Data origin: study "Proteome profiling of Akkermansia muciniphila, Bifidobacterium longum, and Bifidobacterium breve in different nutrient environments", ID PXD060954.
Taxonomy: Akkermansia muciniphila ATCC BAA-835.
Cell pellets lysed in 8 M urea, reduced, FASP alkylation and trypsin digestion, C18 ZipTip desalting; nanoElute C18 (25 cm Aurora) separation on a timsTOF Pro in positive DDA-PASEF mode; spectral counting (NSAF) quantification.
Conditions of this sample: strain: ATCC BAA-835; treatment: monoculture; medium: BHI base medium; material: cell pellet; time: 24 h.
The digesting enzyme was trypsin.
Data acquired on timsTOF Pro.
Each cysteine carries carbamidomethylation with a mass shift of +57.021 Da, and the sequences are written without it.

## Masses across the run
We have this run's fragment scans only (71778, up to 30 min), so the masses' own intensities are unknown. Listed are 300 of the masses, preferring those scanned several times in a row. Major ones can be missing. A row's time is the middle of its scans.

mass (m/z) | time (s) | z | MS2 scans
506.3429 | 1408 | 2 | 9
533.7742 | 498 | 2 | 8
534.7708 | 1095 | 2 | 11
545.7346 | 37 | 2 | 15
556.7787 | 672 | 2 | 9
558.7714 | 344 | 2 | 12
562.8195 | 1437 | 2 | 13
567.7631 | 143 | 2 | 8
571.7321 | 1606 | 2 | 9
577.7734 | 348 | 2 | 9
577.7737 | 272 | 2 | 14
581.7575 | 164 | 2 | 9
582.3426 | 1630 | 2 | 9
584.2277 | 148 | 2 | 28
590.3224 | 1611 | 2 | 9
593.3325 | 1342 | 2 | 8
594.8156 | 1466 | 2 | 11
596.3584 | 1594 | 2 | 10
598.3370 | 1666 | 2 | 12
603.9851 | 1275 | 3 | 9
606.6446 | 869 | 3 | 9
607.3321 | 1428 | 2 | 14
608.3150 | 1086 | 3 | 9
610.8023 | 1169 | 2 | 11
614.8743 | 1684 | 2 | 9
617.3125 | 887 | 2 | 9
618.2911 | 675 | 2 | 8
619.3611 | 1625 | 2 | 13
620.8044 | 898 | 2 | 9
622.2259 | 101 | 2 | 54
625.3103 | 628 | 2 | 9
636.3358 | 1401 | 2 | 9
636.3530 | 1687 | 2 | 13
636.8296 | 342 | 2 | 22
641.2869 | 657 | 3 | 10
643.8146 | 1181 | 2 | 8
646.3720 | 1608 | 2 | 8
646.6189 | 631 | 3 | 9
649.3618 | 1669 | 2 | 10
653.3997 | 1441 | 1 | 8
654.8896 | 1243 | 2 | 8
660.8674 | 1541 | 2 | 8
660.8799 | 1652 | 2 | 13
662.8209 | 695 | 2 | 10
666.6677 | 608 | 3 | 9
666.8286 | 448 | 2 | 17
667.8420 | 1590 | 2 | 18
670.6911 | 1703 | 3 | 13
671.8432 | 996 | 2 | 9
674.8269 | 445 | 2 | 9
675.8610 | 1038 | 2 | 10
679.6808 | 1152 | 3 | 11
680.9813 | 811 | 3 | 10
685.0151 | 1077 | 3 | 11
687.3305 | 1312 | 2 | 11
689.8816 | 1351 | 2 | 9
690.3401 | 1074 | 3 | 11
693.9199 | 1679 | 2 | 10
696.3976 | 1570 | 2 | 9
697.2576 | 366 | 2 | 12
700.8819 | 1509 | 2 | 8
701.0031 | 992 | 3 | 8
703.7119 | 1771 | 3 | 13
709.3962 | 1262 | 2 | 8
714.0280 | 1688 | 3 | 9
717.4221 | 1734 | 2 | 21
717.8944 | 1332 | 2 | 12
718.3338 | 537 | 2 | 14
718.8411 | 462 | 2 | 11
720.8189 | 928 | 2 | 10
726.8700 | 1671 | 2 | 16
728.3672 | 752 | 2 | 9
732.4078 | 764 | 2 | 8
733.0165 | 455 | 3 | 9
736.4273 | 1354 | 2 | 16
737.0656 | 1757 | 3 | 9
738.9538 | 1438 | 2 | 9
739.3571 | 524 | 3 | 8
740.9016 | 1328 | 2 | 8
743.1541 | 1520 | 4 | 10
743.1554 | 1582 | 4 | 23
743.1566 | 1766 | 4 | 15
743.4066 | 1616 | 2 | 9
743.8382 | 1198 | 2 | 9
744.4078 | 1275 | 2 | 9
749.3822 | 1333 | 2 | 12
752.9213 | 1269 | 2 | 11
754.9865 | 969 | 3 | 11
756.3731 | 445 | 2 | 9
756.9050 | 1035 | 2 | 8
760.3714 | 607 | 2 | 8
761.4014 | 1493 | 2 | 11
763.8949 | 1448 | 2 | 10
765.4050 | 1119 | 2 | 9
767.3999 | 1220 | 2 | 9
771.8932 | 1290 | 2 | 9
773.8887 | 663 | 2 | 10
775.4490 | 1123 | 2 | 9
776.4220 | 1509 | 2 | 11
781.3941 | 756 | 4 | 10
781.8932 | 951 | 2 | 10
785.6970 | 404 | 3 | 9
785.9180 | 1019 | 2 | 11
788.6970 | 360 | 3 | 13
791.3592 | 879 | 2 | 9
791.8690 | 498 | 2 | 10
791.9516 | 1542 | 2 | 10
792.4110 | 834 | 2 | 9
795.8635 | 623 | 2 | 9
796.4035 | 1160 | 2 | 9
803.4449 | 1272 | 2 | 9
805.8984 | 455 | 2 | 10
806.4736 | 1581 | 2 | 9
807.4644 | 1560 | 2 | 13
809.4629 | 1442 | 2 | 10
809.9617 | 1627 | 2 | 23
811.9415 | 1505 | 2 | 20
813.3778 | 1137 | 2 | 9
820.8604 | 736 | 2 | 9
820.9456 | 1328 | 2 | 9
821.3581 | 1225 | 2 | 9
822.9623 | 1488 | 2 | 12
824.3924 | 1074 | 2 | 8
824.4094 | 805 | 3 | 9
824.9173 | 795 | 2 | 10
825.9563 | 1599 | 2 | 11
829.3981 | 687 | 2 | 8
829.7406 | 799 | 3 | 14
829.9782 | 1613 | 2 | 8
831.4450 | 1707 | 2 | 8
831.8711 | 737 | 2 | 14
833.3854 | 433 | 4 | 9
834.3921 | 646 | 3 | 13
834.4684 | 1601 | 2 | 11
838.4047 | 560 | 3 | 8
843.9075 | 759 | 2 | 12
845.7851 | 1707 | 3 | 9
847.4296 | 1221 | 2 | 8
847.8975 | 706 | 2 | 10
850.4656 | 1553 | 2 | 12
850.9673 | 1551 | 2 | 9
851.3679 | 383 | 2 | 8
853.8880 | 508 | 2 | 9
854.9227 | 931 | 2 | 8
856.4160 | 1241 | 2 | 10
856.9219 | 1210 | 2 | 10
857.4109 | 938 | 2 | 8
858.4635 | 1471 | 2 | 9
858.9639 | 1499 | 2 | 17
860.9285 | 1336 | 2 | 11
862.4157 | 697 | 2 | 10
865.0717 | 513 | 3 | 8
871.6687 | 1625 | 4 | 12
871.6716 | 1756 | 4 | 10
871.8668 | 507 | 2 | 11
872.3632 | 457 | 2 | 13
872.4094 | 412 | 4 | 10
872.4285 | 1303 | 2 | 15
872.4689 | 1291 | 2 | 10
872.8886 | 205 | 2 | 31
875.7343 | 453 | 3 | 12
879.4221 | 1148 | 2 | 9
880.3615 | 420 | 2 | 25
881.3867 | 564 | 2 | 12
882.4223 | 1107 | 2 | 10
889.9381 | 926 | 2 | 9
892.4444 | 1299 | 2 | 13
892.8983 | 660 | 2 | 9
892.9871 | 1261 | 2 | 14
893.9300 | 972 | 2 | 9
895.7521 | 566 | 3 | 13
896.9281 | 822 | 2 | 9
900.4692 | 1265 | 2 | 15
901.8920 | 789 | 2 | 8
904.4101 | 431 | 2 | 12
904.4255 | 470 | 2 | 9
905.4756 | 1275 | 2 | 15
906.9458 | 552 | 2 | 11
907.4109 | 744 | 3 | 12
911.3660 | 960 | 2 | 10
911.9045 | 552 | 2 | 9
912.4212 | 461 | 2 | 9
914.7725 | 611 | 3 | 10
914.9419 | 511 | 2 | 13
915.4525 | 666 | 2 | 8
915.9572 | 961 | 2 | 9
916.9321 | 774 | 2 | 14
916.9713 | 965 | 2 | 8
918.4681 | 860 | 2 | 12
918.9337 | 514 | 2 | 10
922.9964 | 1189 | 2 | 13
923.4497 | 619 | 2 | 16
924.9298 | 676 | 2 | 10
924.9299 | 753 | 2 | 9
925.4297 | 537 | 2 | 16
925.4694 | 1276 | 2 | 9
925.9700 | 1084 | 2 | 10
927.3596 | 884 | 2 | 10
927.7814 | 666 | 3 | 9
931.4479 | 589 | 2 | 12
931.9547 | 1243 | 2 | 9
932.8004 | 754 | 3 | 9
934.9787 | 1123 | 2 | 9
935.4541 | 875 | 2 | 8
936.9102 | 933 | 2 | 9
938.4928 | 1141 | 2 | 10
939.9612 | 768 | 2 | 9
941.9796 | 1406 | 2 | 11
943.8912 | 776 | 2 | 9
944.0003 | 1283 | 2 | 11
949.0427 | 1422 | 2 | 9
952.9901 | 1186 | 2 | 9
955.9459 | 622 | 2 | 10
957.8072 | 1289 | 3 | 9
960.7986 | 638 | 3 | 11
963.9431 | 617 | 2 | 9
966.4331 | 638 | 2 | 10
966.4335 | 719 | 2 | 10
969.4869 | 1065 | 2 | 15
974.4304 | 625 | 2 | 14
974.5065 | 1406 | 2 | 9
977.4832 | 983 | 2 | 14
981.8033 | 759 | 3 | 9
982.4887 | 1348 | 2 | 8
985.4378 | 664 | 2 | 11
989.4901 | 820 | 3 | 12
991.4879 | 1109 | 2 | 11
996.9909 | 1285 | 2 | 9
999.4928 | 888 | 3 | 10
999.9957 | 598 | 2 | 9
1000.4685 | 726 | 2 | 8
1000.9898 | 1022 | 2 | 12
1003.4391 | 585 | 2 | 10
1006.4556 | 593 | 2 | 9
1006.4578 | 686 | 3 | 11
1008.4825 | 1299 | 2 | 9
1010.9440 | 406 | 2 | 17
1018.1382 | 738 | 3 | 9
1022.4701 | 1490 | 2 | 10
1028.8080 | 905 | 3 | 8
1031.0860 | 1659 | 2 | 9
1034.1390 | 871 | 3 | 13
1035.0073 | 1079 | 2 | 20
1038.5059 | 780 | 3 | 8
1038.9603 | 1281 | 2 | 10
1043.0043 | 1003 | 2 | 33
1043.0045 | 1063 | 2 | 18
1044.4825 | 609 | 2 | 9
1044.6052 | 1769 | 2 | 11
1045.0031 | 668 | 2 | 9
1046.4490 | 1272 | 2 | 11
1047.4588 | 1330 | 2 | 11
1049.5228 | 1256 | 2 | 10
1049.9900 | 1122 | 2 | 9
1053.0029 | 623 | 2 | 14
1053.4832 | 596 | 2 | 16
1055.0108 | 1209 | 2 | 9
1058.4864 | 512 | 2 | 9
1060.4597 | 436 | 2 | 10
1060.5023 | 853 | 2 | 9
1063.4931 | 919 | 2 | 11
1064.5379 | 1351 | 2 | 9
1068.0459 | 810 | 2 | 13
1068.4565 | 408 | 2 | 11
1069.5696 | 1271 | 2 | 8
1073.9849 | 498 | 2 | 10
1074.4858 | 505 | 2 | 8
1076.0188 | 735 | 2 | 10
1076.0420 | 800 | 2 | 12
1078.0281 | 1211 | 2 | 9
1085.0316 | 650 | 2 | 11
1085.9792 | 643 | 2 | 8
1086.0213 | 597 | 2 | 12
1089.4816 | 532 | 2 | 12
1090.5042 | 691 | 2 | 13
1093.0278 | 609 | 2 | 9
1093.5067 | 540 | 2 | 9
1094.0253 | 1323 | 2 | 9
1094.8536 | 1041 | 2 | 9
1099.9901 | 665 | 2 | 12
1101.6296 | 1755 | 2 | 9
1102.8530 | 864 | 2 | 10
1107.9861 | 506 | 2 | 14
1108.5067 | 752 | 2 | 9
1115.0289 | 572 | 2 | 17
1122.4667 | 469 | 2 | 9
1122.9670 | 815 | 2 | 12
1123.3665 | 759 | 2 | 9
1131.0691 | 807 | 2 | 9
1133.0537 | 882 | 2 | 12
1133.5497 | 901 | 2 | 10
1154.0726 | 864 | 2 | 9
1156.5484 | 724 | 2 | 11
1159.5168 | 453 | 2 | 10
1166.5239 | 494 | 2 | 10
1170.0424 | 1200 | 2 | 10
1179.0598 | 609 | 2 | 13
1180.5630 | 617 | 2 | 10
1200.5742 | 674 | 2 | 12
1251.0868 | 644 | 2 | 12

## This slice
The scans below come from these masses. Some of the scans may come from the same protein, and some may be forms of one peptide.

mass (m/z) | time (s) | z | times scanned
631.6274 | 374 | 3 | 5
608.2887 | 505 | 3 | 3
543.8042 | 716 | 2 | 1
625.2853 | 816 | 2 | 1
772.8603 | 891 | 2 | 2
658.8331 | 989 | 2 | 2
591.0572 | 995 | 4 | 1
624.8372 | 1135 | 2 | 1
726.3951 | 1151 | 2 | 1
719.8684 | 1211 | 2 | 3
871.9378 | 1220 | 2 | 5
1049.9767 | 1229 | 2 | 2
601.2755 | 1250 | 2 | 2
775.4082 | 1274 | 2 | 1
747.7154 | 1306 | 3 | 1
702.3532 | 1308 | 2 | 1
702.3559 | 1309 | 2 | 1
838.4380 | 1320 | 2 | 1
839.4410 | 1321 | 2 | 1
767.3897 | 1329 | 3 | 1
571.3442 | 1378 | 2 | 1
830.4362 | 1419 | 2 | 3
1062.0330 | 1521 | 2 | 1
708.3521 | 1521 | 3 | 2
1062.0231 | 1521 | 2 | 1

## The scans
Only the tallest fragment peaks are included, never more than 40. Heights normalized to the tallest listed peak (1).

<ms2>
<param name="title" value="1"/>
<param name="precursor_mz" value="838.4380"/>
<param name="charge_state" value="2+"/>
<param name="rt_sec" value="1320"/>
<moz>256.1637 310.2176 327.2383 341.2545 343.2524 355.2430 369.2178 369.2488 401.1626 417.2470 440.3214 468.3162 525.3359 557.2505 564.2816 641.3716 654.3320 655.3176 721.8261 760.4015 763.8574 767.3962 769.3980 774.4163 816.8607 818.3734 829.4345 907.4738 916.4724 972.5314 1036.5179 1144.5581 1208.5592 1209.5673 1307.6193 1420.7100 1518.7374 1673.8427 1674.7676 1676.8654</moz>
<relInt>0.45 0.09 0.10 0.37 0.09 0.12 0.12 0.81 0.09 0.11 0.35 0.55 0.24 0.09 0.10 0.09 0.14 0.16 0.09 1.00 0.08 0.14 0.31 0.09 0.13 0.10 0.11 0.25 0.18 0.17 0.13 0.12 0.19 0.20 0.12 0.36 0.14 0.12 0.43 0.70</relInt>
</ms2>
Explained peaks: y3 417.2470 | y4 564.2816 | y6 760.4015 | y7 907.4738 | y8 1036.5179 | y10 1208.5592 | y11 1307.6193 | y12 1420.7100 | y13^2+ 767.3962 | b3 256.1637 | b4 369.2488 | b5 468.3162 | b6 525.3359 | b8 769.3980 | b9 916.4724 | y10-CH4SO 1144.5581 | a4 341.2545 | a5 440.3214 | parent-H2O^2+ 829.4345 | int(VGDE) 401.1626 | y10 isotope 1209.5673
Peptide candidates:
- AALIVGDEFPVM(ox)ELR	very high
Protein: Histidine--tRNA ligase (Amuc_1397, B2UKU8)

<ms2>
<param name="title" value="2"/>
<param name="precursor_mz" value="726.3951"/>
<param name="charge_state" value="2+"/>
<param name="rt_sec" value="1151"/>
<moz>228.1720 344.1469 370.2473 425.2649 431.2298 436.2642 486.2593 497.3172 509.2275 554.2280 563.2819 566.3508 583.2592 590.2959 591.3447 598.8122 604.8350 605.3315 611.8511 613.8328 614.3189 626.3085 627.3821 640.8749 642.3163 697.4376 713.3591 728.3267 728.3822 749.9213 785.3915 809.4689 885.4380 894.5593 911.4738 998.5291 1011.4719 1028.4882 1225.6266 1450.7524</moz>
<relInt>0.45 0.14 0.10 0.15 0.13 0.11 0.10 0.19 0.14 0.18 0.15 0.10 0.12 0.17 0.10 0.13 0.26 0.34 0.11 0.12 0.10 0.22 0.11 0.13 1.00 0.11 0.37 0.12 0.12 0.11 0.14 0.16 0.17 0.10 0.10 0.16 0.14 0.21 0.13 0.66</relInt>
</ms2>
Explained peaks: y6 642.3163 | y7 713.3591 | y9 885.4380 | y10 998.5291 | y12^2+ 604.8350 | b5 566.3508 | b8 809.4689 | y12^2+ isotope 605.3315
Peptide candidates:
- ELPILTAAPSPADR picked at isotope +1	moderate
Protein: tRNA dimethylallyltransferase (miaA, B2UPK2), if the peptide is right

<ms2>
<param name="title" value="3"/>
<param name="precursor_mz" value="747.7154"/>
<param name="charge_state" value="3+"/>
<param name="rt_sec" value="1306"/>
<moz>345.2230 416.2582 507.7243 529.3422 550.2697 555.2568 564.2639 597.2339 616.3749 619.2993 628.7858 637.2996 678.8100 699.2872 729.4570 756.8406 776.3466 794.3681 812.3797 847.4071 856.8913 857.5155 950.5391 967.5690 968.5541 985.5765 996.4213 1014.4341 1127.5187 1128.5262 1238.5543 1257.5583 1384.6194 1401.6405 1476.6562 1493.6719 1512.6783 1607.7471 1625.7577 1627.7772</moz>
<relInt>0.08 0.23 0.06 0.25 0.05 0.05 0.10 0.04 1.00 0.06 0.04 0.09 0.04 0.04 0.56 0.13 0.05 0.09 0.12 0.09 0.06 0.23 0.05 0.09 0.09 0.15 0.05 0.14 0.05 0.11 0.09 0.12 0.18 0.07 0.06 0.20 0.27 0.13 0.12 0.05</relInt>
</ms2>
Explained peaks: y3 345.2230 | y4 416.2582 | y5 529.3422 | y6 616.3749 | y7 729.4570 | y8 857.5155 | y9 985.5765 | b6 699.2872 | b7 812.3797 | b9 1014.4341 | b9^2+ 507.7243 | b10 1127.5187 | b10^2+ 564.2639 | b11^2+ 628.7858 | b12 1384.6194 | b13 1512.6783 | b13^2+ 756.8406 | b14 1625.7577 | b15^2+ 856.8913 | y9-H2O 967.5690 | y9-NH3 968.5541 | b7-H2O 794.3681 | b9-H2O 996.4213 | b10-H2O^2+ 555.2568 | b11-H2O 1238.5543 | b14-H2O 1607.7471
Peptide candidates:
- ETETHTISDLEQQLSLAVAR	very high
Protein: UvrB/UvrC protein (Amuc_0057, B2ULB4)

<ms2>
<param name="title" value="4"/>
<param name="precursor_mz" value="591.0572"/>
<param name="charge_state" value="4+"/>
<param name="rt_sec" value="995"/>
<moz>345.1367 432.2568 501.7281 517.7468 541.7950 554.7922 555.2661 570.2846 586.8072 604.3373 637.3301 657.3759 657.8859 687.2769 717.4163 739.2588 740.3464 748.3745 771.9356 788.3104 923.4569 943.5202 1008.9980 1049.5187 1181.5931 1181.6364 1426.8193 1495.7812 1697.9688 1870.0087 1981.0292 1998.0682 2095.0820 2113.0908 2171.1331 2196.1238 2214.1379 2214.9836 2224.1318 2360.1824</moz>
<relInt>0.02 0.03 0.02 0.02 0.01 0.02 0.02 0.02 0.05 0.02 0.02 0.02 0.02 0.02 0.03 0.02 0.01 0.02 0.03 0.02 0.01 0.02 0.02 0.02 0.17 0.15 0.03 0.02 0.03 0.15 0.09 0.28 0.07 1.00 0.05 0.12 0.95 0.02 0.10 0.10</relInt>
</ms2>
Explained peaks: y4 432.2568 | y6 604.3373 | y7 717.4163 | y9 943.5202 | y12^2+ 657.3759 | y13 1426.8193 | y15 1697.9688 | y17 1870.0087 | y18 1998.0682 | y19 2113.0908 | y20 2214.1379 | b18^2+ 1008.9980 | y10-NH3^2+ 541.7950 | y18-NH3 1981.0292 | y19-H2O 2095.0820 | y20-H2O 2196.1238 | parent-NH3^4+ 586.8072 | int(TDQ) 345.1367
Peptide candidates:
- FTDQGDRDITIRPELTASLGR	very high
Protein: Histidine--tRNA ligase (Amuc_1397, B2UKU8)

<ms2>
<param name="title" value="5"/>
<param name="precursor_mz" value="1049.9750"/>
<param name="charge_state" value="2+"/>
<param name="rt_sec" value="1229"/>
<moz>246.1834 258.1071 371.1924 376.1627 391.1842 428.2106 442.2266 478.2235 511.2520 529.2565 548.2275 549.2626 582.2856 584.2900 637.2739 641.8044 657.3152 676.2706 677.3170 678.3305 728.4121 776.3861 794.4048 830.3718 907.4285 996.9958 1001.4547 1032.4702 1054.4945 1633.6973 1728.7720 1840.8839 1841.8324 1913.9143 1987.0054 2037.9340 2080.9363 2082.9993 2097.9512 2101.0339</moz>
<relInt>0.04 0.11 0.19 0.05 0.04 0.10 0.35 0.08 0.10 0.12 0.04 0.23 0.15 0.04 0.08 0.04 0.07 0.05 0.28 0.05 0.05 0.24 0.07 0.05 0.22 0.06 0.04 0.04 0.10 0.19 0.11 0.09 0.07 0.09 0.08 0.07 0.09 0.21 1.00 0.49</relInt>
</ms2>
Explained peaks: y3 391.1842 | y4 478.2235 | y5 549.2626 | y6 677.3170 | y7 776.3861 | y8 907.4285 | y9 1054.4945 | y10^2+ 584.2900 | y11^2+ 641.8044 | y16 1728.7720 | y17 1841.8324 | b3 258.1071 | b4 371.1924 | b5 442.2266 | b6 529.2565 | b8 657.3152 | b6-H2O 511.2520 | b7-H2O 582.2856
Peptide candidates:
- DAALASAGCDIFMVQASESR	very high
Protein: Histidine--tRNA ligase (Amuc_1397, B2UKU8)

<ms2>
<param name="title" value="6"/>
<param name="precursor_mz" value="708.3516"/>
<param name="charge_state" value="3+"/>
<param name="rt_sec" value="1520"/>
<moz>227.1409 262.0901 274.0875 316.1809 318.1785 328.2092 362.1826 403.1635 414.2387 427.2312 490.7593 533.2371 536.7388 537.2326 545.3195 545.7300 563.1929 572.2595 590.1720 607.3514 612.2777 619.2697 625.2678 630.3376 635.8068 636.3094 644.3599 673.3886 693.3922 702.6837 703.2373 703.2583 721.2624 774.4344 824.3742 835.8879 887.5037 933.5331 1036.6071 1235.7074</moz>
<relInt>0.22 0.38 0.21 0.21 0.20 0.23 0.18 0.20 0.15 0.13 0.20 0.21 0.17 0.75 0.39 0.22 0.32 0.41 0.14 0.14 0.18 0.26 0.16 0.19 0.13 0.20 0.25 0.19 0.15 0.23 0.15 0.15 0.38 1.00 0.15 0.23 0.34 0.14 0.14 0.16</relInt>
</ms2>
Explained peaks: y6 673.3886 | y7 774.4344 | b3 403.1635 | b4 563.1929 | b6 721.2624 | y13-NH3^2+ 693.3922 | b6-H2O 703.2583 | parent-NH3^3+ 702.6837
Peptide candidates:
- CEICSAPATVFLTQIIN(deam)GK	low
Protein: UvrB/UvrC protein (Amuc_0057, B2ULB4), if the peptide is right

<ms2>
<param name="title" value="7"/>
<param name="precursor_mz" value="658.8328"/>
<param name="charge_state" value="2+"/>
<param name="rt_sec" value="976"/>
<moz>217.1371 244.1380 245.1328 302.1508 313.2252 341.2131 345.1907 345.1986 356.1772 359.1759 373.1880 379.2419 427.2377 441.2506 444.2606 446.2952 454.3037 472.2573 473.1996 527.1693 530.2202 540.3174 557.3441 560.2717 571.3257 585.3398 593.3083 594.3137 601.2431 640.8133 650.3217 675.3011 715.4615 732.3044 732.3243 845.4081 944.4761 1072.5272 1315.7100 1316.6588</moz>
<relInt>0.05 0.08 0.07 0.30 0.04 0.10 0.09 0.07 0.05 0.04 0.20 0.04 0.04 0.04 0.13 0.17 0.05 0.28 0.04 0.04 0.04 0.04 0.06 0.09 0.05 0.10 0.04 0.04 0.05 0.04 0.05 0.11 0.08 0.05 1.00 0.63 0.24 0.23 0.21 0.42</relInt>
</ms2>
Explained peaks: y5 560.2717 | y6 675.3011 | y7 732.3243 | y8 845.4081 | y9 944.4761 | y11 1072.5272 | y12^2+ 593.3083 | b2 245.1328 | b3 302.1508 | b4 373.1880 | b5 472.2573 | b6 585.3398 | a2 217.1371 | a4 345.1907 | a5 444.2606 | a6 557.3441 | parent-NH3^2+ 650.3217 | parent 1316.6588
Peptide candidates:
- MLGAVLGDAEQGR	very high
Protein: Dihydropteroate synthase (Amuc_1386, B2UKT7)

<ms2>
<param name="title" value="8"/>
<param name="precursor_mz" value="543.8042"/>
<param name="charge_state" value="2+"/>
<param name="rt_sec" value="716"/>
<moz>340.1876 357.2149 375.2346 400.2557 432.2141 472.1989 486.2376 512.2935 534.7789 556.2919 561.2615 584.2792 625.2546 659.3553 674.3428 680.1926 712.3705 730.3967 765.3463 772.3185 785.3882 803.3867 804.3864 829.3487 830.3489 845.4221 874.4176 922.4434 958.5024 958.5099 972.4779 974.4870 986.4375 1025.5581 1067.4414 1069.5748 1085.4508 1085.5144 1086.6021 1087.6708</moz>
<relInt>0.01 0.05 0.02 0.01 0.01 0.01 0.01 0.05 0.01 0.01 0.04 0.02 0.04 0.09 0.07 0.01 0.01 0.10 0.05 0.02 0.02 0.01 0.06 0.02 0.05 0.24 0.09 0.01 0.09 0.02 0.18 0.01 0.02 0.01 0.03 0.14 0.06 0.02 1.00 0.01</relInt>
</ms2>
Explained peaks: y3 375.2346 | y4 512.2935 | y5 659.3553 | y6 730.3967 | y7 845.4221 | y8 958.5099 | b3 357.2149 | b6 712.3705 | b3-NH3 340.1876 | parent 1086.6021
Peptide candidates:
- KLDAFHISR	very high
Protein: Histidine--tRNA ligase (Amuc_1397, B2UKU8)

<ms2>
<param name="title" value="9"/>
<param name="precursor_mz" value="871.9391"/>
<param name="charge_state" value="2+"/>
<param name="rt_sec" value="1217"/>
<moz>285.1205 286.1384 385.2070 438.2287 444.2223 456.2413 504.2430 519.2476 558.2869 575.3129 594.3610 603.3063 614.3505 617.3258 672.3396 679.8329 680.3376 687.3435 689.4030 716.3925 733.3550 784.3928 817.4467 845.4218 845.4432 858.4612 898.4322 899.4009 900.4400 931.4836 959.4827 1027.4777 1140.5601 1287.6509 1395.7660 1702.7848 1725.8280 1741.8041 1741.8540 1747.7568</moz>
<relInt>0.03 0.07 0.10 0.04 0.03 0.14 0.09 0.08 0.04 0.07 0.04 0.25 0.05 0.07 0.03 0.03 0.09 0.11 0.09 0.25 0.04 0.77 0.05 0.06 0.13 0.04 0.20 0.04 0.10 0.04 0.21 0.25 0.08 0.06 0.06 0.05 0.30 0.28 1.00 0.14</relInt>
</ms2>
Explained peaks: y5 519.2476 | y7 687.3435 | y8 784.3928 | y9 898.4322 | y10 1027.4777 | y11 1140.5601 | y12 1287.6509 | y13^2+ 679.8329 | b3 286.1384 | b4 385.2070 | b5 456.2413 | b6 603.3063 | b7 716.3925 | b8 845.4432 | b9 959.4827 | y4-H2O 444.2223 | b5-H2O 438.2287 | a6 575.3129 | a8 817.4467 | a9 931.4836 | int(FIEN) 504.2430
Peptide candidates:
- GDLVAFIENPPAGASER	very high
Protein: Histidine--tRNA ligase (Amuc_1397, B2UKU8)

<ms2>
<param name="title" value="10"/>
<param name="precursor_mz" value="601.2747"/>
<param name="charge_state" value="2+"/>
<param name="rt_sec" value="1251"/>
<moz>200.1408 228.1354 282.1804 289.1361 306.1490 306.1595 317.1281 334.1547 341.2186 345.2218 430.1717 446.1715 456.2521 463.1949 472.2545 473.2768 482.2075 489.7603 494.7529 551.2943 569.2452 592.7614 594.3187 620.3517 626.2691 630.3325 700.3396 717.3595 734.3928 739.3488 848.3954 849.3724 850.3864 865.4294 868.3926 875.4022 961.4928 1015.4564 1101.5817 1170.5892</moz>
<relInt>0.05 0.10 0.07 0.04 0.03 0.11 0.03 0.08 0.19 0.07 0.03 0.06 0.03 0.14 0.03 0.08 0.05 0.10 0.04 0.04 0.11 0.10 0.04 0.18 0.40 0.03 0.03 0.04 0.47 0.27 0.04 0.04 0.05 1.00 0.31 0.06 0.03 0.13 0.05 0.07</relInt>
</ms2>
Explained peaks: y3 482.2075 | y4 569.2452 | y5 626.2691 | y6 739.3488 | y7 868.3926 | y8 1015.4564 | b2 334.1547 | b3 463.1949 | y7-H2O 850.3864 | a2 306.1595 | parent-NH3^2+ 592.7614
Peptide candidates:
- WFEIGSCFR	very high
Protein: Histidine--tRNA ligase (Amuc_1397, B2UKU8)

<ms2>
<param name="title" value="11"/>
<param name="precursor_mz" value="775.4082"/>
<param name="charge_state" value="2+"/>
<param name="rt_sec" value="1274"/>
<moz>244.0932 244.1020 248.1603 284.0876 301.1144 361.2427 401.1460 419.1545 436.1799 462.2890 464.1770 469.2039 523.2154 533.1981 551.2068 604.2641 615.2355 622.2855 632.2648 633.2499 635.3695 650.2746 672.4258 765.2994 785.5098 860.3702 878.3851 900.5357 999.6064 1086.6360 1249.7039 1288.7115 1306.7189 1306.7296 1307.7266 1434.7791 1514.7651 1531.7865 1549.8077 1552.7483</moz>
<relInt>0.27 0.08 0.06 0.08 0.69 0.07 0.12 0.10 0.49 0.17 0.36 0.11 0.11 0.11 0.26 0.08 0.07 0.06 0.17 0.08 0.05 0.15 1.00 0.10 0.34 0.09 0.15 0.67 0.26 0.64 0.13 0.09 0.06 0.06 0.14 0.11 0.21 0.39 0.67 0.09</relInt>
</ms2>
Explained peaks: y2 248.1603 | y3 361.2427 | y4 462.2890 | y6 672.4258 | y7 785.5098 | y8 900.5357 | y9 999.6064 | y10 1086.6360 | y11 1249.7039 | y12 1306.7296 | y13 1434.7791 | b2 244.0932 | b3 301.1144 | b4 464.1770 | b5 551.2068 | b6 650.2746 | b7 765.2994 | b8 878.3851 | y12-H2O 1288.7115 | b3-NH3 284.0876 | b5-H2O 533.1981 | b6-H2O 632.2648 | b6-NH3 633.2499 | b8-H2O 860.3702 | a4 436.1799 | a5 523.2154 | parent 1549.8077
Peptide candidates:
- DQGYSVDLPLTLTK	very high
Protein: Histidine--tRNA ligase (Amuc_1397, B2UKU8)

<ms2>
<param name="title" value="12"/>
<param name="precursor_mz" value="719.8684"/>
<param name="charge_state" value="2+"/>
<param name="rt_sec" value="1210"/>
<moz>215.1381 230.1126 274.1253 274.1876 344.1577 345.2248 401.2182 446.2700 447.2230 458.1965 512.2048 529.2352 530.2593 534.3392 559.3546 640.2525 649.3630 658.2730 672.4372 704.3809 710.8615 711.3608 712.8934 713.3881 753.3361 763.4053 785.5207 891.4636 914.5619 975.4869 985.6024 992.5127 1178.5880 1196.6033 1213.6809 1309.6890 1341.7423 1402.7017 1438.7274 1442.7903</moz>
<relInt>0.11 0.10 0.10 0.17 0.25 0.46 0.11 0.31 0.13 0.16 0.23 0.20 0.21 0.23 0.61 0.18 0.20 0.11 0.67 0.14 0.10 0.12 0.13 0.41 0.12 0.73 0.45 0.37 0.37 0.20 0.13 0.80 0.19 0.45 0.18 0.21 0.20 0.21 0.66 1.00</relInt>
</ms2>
Explained peaks: y2 274.1876 | y4 534.3392 | y5 649.3630 | y6 763.4053 | y7 891.4636 | y8 992.5127 | y10 1196.6033 | y11 1309.6890 | b4 447.2230 | y8-NH3 975.4869 | y10-H2O 1178.5880 | b5-H2O 530.2593 | a2 215.1381 | parent-H2O^2+ 710.8615 | parent-NH3^2+ 711.3608 | parent 1438.7274 | int(TQN) 344.1577
Peptide candidates:
- ELGFTQNDFIVR	very high
Protein: Histidine--tRNA ligase (Amuc_1397, B2UKU8)

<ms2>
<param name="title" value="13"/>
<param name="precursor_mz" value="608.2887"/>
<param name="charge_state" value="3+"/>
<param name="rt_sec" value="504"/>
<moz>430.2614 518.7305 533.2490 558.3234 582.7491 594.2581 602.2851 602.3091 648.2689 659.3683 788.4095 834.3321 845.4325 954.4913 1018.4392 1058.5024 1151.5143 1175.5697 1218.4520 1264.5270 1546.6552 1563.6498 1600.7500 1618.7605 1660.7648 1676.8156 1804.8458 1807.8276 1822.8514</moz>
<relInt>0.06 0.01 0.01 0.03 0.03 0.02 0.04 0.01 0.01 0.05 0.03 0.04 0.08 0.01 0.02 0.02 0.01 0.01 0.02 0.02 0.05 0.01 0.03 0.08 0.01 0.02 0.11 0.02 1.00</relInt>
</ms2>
Explained peaks: -
Peptide candidates: unidentified

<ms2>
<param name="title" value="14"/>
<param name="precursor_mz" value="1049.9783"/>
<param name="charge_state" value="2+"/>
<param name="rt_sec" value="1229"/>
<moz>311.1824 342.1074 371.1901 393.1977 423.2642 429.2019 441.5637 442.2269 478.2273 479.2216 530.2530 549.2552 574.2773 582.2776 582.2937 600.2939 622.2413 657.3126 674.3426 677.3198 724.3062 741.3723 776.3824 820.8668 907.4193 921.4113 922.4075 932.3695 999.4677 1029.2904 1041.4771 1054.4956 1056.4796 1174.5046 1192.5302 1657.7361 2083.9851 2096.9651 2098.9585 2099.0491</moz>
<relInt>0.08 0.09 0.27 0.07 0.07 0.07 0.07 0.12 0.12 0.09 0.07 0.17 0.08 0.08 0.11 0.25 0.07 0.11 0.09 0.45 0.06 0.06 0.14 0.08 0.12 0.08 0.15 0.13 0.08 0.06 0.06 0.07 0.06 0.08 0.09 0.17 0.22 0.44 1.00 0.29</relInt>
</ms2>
Same precursor as scan 5 and at about the same time. The peaks in common include that scan's b5, b8, y4, y5, y6, y7, y8 and y9.
Explained peaks: y4 478.2273 | y5 549.2552 | y6 677.3198 | y7 776.3824 | y8 907.4193 | y9 1054.4956 | y15 1657.7361 | y17^2+ 921.4113 | b4 371.1901 | b5 442.2269 | b7 600.2939 | b8 657.3126 | b10 932.3695 | b12 1192.5302 | y15-NH3^2+ 820.8668 | b7-H2O 582.2937 | b12-H2O 1174.5046 | parent-NH3^2+ 1041.4771
Peptide candidates:
- DAALASAGCDIFMVQASESR	very high
Protein: Histidine--tRNA ligase (Amuc_1397, B2UKU8)

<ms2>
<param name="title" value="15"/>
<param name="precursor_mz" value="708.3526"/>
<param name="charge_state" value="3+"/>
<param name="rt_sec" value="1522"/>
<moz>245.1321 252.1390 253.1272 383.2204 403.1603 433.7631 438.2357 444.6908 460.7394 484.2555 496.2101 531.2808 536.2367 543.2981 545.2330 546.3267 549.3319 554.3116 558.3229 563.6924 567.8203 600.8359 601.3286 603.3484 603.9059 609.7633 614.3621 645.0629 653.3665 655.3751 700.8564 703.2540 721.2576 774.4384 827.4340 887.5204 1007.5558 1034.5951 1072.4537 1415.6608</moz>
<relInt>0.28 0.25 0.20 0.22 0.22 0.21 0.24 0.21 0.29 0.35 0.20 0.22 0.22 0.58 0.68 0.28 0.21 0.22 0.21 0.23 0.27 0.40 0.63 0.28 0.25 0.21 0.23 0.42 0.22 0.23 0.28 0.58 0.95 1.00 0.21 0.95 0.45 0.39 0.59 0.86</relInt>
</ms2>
Explained peaks: y7 774.4384 | y8 887.5204 | y9 1034.5951 | y12^2+ 653.3665 | b3 403.1603 | b6 721.2576 | y10-H2O^2+ 558.3229 | b6-H2O 703.2540
Peptide candidates:
- CEICSAPATVFLTQIIN(deam)GK	moderate
Protein: UvrB/UvrC protein (Amuc_0057, B2ULB4), if the peptide is right

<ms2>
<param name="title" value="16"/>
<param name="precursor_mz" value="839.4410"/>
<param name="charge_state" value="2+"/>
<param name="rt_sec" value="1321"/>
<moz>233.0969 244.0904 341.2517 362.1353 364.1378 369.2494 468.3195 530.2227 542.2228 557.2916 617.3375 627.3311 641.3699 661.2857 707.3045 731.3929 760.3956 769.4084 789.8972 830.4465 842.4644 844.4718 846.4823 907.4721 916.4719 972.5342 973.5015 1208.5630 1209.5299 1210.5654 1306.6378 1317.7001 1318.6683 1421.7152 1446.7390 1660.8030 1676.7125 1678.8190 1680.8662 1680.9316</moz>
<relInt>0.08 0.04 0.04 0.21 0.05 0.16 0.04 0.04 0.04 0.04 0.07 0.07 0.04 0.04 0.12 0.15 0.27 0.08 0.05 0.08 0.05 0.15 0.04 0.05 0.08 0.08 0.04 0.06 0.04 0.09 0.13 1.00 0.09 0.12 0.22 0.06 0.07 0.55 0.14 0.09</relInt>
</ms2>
Explained peaks: y6 760.3956 | y7 907.4721 | y10 1208.5630 | b4 369.2494 | b5 468.3195 | b8 769.4084 | b9 916.4719 | a4 341.2517
Peptide candidates:
- AALIVGDEFPVM(ox)ELR picked at isotope +2	moderate
Protein: Histidine--tRNA ligase (Amuc_1397, B2UKU8), if the peptide is right

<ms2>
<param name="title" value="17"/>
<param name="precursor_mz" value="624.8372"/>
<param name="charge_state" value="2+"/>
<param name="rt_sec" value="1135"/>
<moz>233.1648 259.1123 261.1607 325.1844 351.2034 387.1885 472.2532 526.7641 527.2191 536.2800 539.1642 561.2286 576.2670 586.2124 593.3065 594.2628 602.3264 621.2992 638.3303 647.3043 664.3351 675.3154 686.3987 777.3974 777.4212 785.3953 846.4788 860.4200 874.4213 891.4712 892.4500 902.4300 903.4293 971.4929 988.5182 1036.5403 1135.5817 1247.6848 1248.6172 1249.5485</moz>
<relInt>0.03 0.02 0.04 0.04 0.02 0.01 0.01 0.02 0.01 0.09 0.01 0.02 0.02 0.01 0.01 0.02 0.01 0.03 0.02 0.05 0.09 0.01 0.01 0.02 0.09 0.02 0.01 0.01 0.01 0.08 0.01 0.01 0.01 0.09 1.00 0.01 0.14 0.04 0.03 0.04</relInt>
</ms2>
Explained peaks: y3 351.2034 | y5 536.2800 | y6 664.3351 | y7 777.4212 | y8 891.4712 | y9 988.5182 | y10 1135.5817 | b2 261.1607 | b4 472.2532 | y6-NH3 647.3043 | y9-NH3 971.4929 | a2 233.1648 | int(PNL) 325.1844
Peptide candidates:
- LFPNLQGQFGK	very high
Protein: UvrB/UvrC protein (Amuc_0057, B2ULB4)

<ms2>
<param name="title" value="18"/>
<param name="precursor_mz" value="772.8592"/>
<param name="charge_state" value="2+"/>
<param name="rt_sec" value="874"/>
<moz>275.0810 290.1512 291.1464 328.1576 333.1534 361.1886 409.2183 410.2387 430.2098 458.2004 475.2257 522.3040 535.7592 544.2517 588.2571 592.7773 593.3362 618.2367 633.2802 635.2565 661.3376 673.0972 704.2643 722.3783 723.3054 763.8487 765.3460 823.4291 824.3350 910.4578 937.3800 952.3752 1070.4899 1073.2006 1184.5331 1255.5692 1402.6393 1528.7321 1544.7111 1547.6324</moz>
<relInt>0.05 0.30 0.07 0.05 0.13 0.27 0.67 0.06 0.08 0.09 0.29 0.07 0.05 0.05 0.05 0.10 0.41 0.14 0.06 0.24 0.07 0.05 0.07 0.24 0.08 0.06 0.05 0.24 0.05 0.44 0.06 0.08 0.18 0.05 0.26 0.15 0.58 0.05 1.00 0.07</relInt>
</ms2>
Explained peaks: y3 409.2183 | y4 522.3040 | y5 593.3362 | y6 722.3783 | y7 823.4291 | y8 910.4578 | y9 1070.4899 | y9^2+ 535.7592 | y10 1184.5331 | y10^2+ 592.7773 | y11 1255.5692 | y12 1402.6393 | b3 290.1512 | b4 361.1886 | b5 475.2257 | b6 635.2565 | b9 952.3752 | b5-NH3 458.2004 | b6-NH3 618.2367 | parent-H2O^2+ 763.8487 | parent 1544.7111 | int(NC) 275.0810 | int(FAN) 333.1534
Peptide candidates:
- AAFANCSTEALYAR	very high
Protein: tRNA dimethylallyltransferase (miaA, B2UPK2)

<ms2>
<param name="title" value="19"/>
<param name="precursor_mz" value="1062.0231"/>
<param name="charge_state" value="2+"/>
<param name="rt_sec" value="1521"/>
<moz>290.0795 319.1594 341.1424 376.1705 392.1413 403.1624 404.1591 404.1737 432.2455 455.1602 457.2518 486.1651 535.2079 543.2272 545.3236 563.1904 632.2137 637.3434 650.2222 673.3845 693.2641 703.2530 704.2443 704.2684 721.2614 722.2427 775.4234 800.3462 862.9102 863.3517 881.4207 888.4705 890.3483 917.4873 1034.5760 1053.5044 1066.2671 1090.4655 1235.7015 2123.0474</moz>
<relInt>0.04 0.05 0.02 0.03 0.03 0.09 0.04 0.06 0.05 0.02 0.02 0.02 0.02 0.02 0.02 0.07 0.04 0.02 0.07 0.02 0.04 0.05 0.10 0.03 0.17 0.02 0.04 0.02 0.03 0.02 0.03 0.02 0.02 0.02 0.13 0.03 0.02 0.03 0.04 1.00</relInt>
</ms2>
Explained peaks: y3 319.1594 | y4 432.2455 | y5 545.3236 | y6 673.3845 | y9 1034.5760 | y17^2+ 917.4873 | b2 290.0795 | b3 403.1624 | b4 563.1904 | b5 650.2222 | b6 721.2614 | b5-H2O 632.2137 | b6-H2O 703.2530 | a6 693.2641 | parent-NH3^2+ 1053.5044 | parent 2123.0474
Peptide candidates:
- CEICSAPATVFLTQIIN(deam)GK	high
Protein: UvrB/UvrC protein (Amuc_0057, B2ULB4)

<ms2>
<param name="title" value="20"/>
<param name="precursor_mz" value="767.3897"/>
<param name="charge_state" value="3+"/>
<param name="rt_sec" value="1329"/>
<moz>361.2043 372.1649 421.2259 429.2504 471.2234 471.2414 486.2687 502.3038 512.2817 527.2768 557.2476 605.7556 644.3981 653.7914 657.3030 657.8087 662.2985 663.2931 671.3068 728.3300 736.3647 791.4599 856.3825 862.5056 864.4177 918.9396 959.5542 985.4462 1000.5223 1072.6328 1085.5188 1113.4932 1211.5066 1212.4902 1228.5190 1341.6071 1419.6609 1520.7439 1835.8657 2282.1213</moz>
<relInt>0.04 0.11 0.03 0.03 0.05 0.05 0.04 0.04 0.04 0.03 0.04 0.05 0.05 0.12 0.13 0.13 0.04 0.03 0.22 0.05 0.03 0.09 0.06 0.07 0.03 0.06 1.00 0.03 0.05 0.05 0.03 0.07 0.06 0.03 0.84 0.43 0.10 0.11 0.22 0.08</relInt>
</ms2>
Explained peaks: y3 361.2043 | y6 644.3981 | y7 791.4599 | y8 862.5056 | y9 959.5542 | y10 1072.6328 | b7 728.3300 | b8 856.3825 | b9 985.4462 | b10 1113.4932 | b10^2+ 557.2476 | b11 1228.5190 | b12 1341.6071 | b12^2+ 671.3068 | b11-NH3 1211.5066 | b11-H2O^2+ 605.7556 | b12-H2O^2+ 662.2985 | int(IPAF) 429.2504 | int(PAFLG) 486.2687
Peptide candidates:
- FASEHGVQEQDIPAFLGIVDK	very high
Protein: Histidine--tRNA ligase (Amuc_1397, B2UKU8)

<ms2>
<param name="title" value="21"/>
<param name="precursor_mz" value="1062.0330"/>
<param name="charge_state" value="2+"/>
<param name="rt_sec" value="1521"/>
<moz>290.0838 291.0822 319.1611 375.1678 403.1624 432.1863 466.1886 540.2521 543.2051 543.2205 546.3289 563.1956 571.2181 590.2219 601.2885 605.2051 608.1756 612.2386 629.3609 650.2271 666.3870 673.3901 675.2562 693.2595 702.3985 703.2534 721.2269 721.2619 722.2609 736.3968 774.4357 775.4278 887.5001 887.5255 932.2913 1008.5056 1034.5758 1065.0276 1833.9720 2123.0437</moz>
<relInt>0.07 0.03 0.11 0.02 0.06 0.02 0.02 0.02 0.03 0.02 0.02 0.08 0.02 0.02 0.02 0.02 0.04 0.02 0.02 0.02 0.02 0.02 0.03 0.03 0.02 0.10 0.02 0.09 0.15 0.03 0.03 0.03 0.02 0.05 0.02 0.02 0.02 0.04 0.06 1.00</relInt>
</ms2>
Same precursor as scan 19 and at about the same time. Recurring here: scan 19's b2, b3, b4, b5, b6, y3, y6 and y9.
Explained peaks: y3 319.1611 | y6 673.3901 | y7 774.4357 | y8 887.5255 | y9 1034.5758 | y17 1833.9720 | b2 290.0838 | b3 403.1624 | b4 563.1956 | b5 650.2271 | b6 721.2619 | b6-H2O 703.2534 | a3 375.1678 | parent 2123.0437 | int(PATVFL) 629.3609
Peptide candidates:
- CEICSAPATVFLTQIIN(deam)GK	high
Protein: UvrB/UvrC protein (Amuc_0057, B2ULB4)

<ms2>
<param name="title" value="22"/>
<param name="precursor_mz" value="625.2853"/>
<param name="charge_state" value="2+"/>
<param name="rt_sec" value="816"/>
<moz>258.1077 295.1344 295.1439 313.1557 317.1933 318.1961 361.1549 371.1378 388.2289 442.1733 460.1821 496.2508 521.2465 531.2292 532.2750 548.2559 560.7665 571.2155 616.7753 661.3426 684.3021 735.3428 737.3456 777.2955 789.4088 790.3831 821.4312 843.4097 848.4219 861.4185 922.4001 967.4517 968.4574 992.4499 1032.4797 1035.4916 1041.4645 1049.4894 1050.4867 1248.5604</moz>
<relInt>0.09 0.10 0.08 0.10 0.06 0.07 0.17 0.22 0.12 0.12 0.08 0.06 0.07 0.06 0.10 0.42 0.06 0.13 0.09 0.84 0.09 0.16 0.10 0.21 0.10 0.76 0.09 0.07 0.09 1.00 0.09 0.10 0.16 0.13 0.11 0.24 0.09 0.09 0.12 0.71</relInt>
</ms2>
Explained peaks: y3 317.1933 | y4 388.2289 | y5 548.2559 | y6 661.3426 | y7 790.3831 | y8 861.4185 | y9 992.4499 | y10 1049.4894 | y11^2+ 560.7665 | b3 258.1077 | b5 460.1821 | y5-NH3 531.2292 | y8-H2O 843.4097 | y10-NH3 1032.4797 | b4-H2O 371.1378 | b5-H2O 442.1733 | b6-H2O 571.2155 | b7-H2O 684.3021 | parent-NH3^2+ 616.7753 | y10 isotope 1050.4867
Peptide candidates:
- EAGMAELCAAAR	very high
Protein: Dihydropteroate synthase (Amuc_1386, B2UKT7)

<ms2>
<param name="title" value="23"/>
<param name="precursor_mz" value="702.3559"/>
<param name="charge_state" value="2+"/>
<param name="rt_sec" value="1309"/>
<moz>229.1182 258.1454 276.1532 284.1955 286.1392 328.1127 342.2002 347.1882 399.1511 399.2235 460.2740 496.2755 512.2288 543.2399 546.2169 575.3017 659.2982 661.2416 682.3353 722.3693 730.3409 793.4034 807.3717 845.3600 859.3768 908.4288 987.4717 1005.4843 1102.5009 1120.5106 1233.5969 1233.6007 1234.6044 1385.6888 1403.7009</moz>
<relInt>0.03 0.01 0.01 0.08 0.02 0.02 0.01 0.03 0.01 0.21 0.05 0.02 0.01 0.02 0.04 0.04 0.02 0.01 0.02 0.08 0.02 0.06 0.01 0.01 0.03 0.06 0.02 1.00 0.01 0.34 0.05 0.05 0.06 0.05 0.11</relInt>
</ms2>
Explained peaks: y2 276.1532 | y3 347.1882 | y4 460.2740 | y5 575.3017 | y6 722.3693 | y7 793.4034 | y8 908.4288 | y9 1005.4843 | y10 1120.5106 | y11 1233.6007 | b3 284.1955 | b4 399.2235 | b5 496.2755 | b7 682.3353 | y2-H2O 258.1454 | y9-H2O 987.4717 | y10-H2O 1102.5009 | parent 1403.7009 | int(LD) 229.1182 | int(DPD) 328.1127 | int(LLD) 342.2002 | int(DPDA) 399.1511 | int(PDAFD) 546.2169 | int(PDAFDL) 659.2982 | y11 isotope 1234.6044
Peptide candidates:
- GLLDPDAFDLAEK	very high
Protein: UvrB/UvrC protein (Amuc_0057, B2ULB4)

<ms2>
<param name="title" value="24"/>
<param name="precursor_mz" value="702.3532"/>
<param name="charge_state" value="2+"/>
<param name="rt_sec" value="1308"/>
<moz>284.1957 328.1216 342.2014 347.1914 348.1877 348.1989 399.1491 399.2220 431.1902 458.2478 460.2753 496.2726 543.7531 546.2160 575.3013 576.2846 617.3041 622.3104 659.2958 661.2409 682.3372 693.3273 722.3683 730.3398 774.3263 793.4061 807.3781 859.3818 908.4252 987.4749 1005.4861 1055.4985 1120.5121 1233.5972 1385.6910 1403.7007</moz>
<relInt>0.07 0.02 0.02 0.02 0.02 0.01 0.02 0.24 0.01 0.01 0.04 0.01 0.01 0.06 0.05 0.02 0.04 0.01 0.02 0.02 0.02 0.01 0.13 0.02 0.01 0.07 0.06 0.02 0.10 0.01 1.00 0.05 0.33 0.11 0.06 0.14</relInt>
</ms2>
Same precursor as scan 23 and at about the same time. Recurring here: scan 23's y4, y5, y6, y7, y8, y9, y10 and y11.
Explained peaks: y3 347.1914 | y4 460.2753 | y5 575.3013 | y6 722.3683 | y7 793.4061 | y8 908.4252 | y9 1005.4861 | y10 1120.5121 | y11 1233.5972 | y11^2+ 617.3041 | b3 284.1957 | b4 399.2220 | b5 496.2726 | b7 682.3372 | y9-H2O 987.4749 | parent 1403.7007 | int(LLD) 342.2014 | int(DPDA) 399.1491 | int(PDAF) 431.1902 | int(PDAFD) 546.2160
Peptide candidates:
- GLLDPDAFDLAEK	very high
Protein: UvrB/UvrC protein (Amuc_0057, B2ULB4)

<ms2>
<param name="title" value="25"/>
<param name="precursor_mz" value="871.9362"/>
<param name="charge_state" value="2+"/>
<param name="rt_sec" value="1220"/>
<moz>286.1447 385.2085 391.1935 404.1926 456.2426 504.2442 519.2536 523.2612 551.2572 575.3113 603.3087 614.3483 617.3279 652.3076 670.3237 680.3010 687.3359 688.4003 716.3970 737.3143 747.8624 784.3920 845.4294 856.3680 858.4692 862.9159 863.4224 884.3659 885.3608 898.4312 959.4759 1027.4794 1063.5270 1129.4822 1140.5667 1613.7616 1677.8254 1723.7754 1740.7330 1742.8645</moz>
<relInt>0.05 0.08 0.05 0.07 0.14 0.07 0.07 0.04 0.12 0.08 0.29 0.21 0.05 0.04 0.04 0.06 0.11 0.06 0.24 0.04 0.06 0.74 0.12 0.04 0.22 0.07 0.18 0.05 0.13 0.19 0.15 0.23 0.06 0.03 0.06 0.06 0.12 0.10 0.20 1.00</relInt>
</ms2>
The same precursor as scan 9 and at about the same time. Shared peaks include scan 9's b8, b9, y5, y7, y8, y9, y10 and y11.
Explained peaks: y3 391.1935 | y5 519.2536 | y7 687.3359 | y8 784.3920 | y9 898.4312 | y10 1027.4794 | y11 1140.5667 | b3 286.1447 | b4 385.2085 | b5 456.2426 | b6 603.3087 | b7 716.3970 | b8 845.4294 | b9 959.4759 | y7-NH3 670.3237 | a7 688.4003 | parent-NH3^2+ 863.4224 | parent 1742.8645 | int(FIEN) 504.2442
Peptide candidates:
- GDLVAFIENPPAGASER	very high
Protein: Histidine--tRNA ligase (Amuc_1397, B2UKU8)
Probable co-eluting peptide: AGFQFEGM(ox)PFPEQLK (2+), giving b4 404.1926 | b5 551.2572 | y5 614.3483 | b6 680.3010 | y7 858.4692 | y13 1613.7616

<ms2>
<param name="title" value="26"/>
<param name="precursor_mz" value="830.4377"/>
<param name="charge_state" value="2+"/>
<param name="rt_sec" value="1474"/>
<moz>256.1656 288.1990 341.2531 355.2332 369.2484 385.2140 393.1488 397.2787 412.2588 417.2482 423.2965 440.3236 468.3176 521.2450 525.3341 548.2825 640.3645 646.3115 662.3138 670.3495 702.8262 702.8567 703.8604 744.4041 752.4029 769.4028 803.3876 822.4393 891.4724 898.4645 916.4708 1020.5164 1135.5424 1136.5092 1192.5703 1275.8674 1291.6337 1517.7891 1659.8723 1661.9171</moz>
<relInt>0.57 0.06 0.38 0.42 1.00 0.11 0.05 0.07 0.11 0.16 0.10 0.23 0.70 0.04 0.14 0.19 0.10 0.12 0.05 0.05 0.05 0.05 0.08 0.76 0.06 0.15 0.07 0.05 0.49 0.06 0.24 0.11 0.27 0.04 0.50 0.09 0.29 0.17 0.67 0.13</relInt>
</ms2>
Relative to scan 1, the neutral mass is about 16.00 Da lighter. Recurring here: that scan's b3, b4, b5, b6, b8, b9 and y3. Moved by the same mass: that scan's y4 to 548.2825, y6 to 744.4041, y7 to 891.4724, y8 to 1020.5164, y10 to 1192.5703.
Explained peaks: y2 288.1990 | y3 417.2482 | y4 548.2825 | y6 744.4041 | y7 891.4724 | y8 1020.5164 | y9 1135.5424 | y10 1192.5703 | y11 1291.6337 | y11^2+ 646.3115 | y12^2+ 702.8567 | y13 1517.7891 | b3 256.1656 | b4 369.2484 | b5 468.3176 | b6 525.3341 | b7 640.3645 | b8 769.4028 | b9 916.4708 | b9-H2O 898.4645 | a4 341.2531 | a5 440.3236 | parent 1659.8723 | int(ALIV) 397.2787
Peptide candidates:
- AALIVGDEFPVMELR	very high
Protein: Histidine--tRNA ligase (Amuc_1397, B2UKU8)

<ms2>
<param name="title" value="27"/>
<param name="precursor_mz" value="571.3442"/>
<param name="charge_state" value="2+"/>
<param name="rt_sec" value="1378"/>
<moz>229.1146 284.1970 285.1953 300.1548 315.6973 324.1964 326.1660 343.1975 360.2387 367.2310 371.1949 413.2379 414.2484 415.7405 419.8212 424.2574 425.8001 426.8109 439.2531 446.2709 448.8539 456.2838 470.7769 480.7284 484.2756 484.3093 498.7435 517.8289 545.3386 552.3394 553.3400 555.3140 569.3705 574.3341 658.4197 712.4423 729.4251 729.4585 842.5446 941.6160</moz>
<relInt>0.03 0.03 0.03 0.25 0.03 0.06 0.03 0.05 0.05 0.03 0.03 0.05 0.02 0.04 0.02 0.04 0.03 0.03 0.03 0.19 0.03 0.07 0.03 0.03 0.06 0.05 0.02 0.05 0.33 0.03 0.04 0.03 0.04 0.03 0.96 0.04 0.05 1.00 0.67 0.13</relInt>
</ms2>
Explained peaks: y4 446.2709 | y5 545.3386 | y6 658.4197 | y7 729.4585 | y8 842.5446 | y9 941.6160 | b3 300.1548 | b4 413.2379 | b5 484.2756 | a5 456.2838 | int(VLA) 284.1970
Peptide candidates:
- AEVLAIVSALR	high
Protein: Histidine--tRNA ligase (Amuc_1397, B2UKU8)

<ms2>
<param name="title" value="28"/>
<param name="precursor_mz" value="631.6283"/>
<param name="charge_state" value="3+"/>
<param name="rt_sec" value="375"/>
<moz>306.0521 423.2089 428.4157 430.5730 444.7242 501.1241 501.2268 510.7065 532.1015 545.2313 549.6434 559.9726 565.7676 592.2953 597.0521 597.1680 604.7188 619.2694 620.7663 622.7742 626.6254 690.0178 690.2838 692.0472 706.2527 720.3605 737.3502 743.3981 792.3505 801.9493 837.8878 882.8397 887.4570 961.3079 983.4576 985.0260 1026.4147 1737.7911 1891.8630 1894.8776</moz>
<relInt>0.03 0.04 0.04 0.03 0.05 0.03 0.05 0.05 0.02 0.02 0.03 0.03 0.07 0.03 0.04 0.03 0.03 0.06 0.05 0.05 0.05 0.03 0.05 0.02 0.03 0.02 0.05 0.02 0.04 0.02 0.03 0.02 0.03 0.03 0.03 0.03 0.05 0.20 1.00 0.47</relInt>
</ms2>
Explained peaks: -
Peptide candidates: unassigned

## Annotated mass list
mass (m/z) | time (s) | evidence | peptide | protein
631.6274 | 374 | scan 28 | unknown | -
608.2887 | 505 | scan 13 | unknown | -
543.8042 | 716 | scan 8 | KLDAFHISR | Histidine--tRNA ligase (B2UKU8)
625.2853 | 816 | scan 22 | EAGMAELCAAAR | Dihydropteroate synthase (B2UKT7)
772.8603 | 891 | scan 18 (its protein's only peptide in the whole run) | AAFANCSTEALYAR | miaA (rests on one peptide)
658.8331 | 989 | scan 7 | MLGAVLGDAEQGR | Dihydropteroate synthase (B2UKT7)
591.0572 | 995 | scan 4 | FTDQGDRDITIRPELTASLGR | Histidine--tRNA ligase (B2UKU8)
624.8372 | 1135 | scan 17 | LFPNLQGQFGK | UvrB/UvrC protein (B2ULB4)
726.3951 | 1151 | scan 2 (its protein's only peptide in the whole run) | ELPILTAAPSPADR picked at isotope +1 (uncertain) | miaA, if the peptide is right (rests on one peptide)
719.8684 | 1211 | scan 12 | ELGFTQNDFIVR | Histidine--tRNA ligase (B2UKU8)
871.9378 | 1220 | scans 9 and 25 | GDLVAFIENPPAGASER | Histidine--tRNA ligase (B2UKU8)
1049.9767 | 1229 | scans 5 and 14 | DAALASAGCDIFMVQASESR | Histidine--tRNA ligase (B2UKU8)
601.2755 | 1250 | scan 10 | WFEIGSCFR | Histidine--tRNA ligase (B2UKU8)
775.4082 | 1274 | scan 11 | DQGYSVDLPLTLTK | Histidine--tRNA ligase (B2UKU8)
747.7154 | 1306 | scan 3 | ETETHTISDLEQQLSLAVAR | UvrB/UvrC protein (B2ULB4)
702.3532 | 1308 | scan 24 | GLLDPDAFDLAEK | UvrB/UvrC protein (B2ULB4)
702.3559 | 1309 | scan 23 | GLLDPDAFDLAEK | UvrB/UvrC protein (B2ULB4)
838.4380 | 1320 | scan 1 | AALIVGDEFPVM(ox)ELR | Histidine--tRNA ligase (B2UKU8)
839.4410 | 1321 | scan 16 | AALIVGDEFPVM(ox)ELR picked at isotope +2 (uncertain) | Histidine--tRNA ligase (B2UKU8), if the peptide is right
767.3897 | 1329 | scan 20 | FASEHGVQEQDIPAFLGIVDK | Histidine--tRNA ligase (B2UKU8)
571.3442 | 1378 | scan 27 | AEVLAIVSALR | Histidine--tRNA ligase (B2UKU8)
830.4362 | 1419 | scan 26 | AALIVGDEFPVMELR | Histidine--tRNA ligase (B2UKU8)
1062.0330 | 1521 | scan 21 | CEICSAPATVFLTQIIN(deam)GK | UvrB/UvrC protein (B2ULB4)
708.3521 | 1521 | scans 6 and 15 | CEICSAPATVFLTQIIN(deam)GK (uncertain) | UvrB/UvrC protein (B2ULB4), if the peptide is right
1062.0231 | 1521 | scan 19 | CEICSAPATVFLTQIIN(deam)GK | UvrB/UvrC protein (B2ULB4)

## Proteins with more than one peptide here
- Scans 1, 4, 5, 8, 9, 10, 11, 12, 14, 20, 25, 26 and 27: 10 peptides of Histidine--tRNA ligase (Amuc_1397, B2UKU8). These scans cover residues 68-88, 103-111, 152-163, 173-193, 205-230, 324-343, 345-369 and 384-398 of its 424 residues. Scan 16 may belong here too.
- Scans 3, 17, 19, 21, 23 and 24: 4 peptides of UvrB/UvrC protein (Amuc_0057, B2ULB4). These scans cover residues 7-25, 40-63 and 138-157 of its 178 residues. Scans 6 and 15 may belong here too.
- Scans 7 and 22: 2 peptides of Dihydropteroate synthase (Amuc_1386, B2UKT7). These scans cover residues 123-134 and 224-236 of its 279 residues.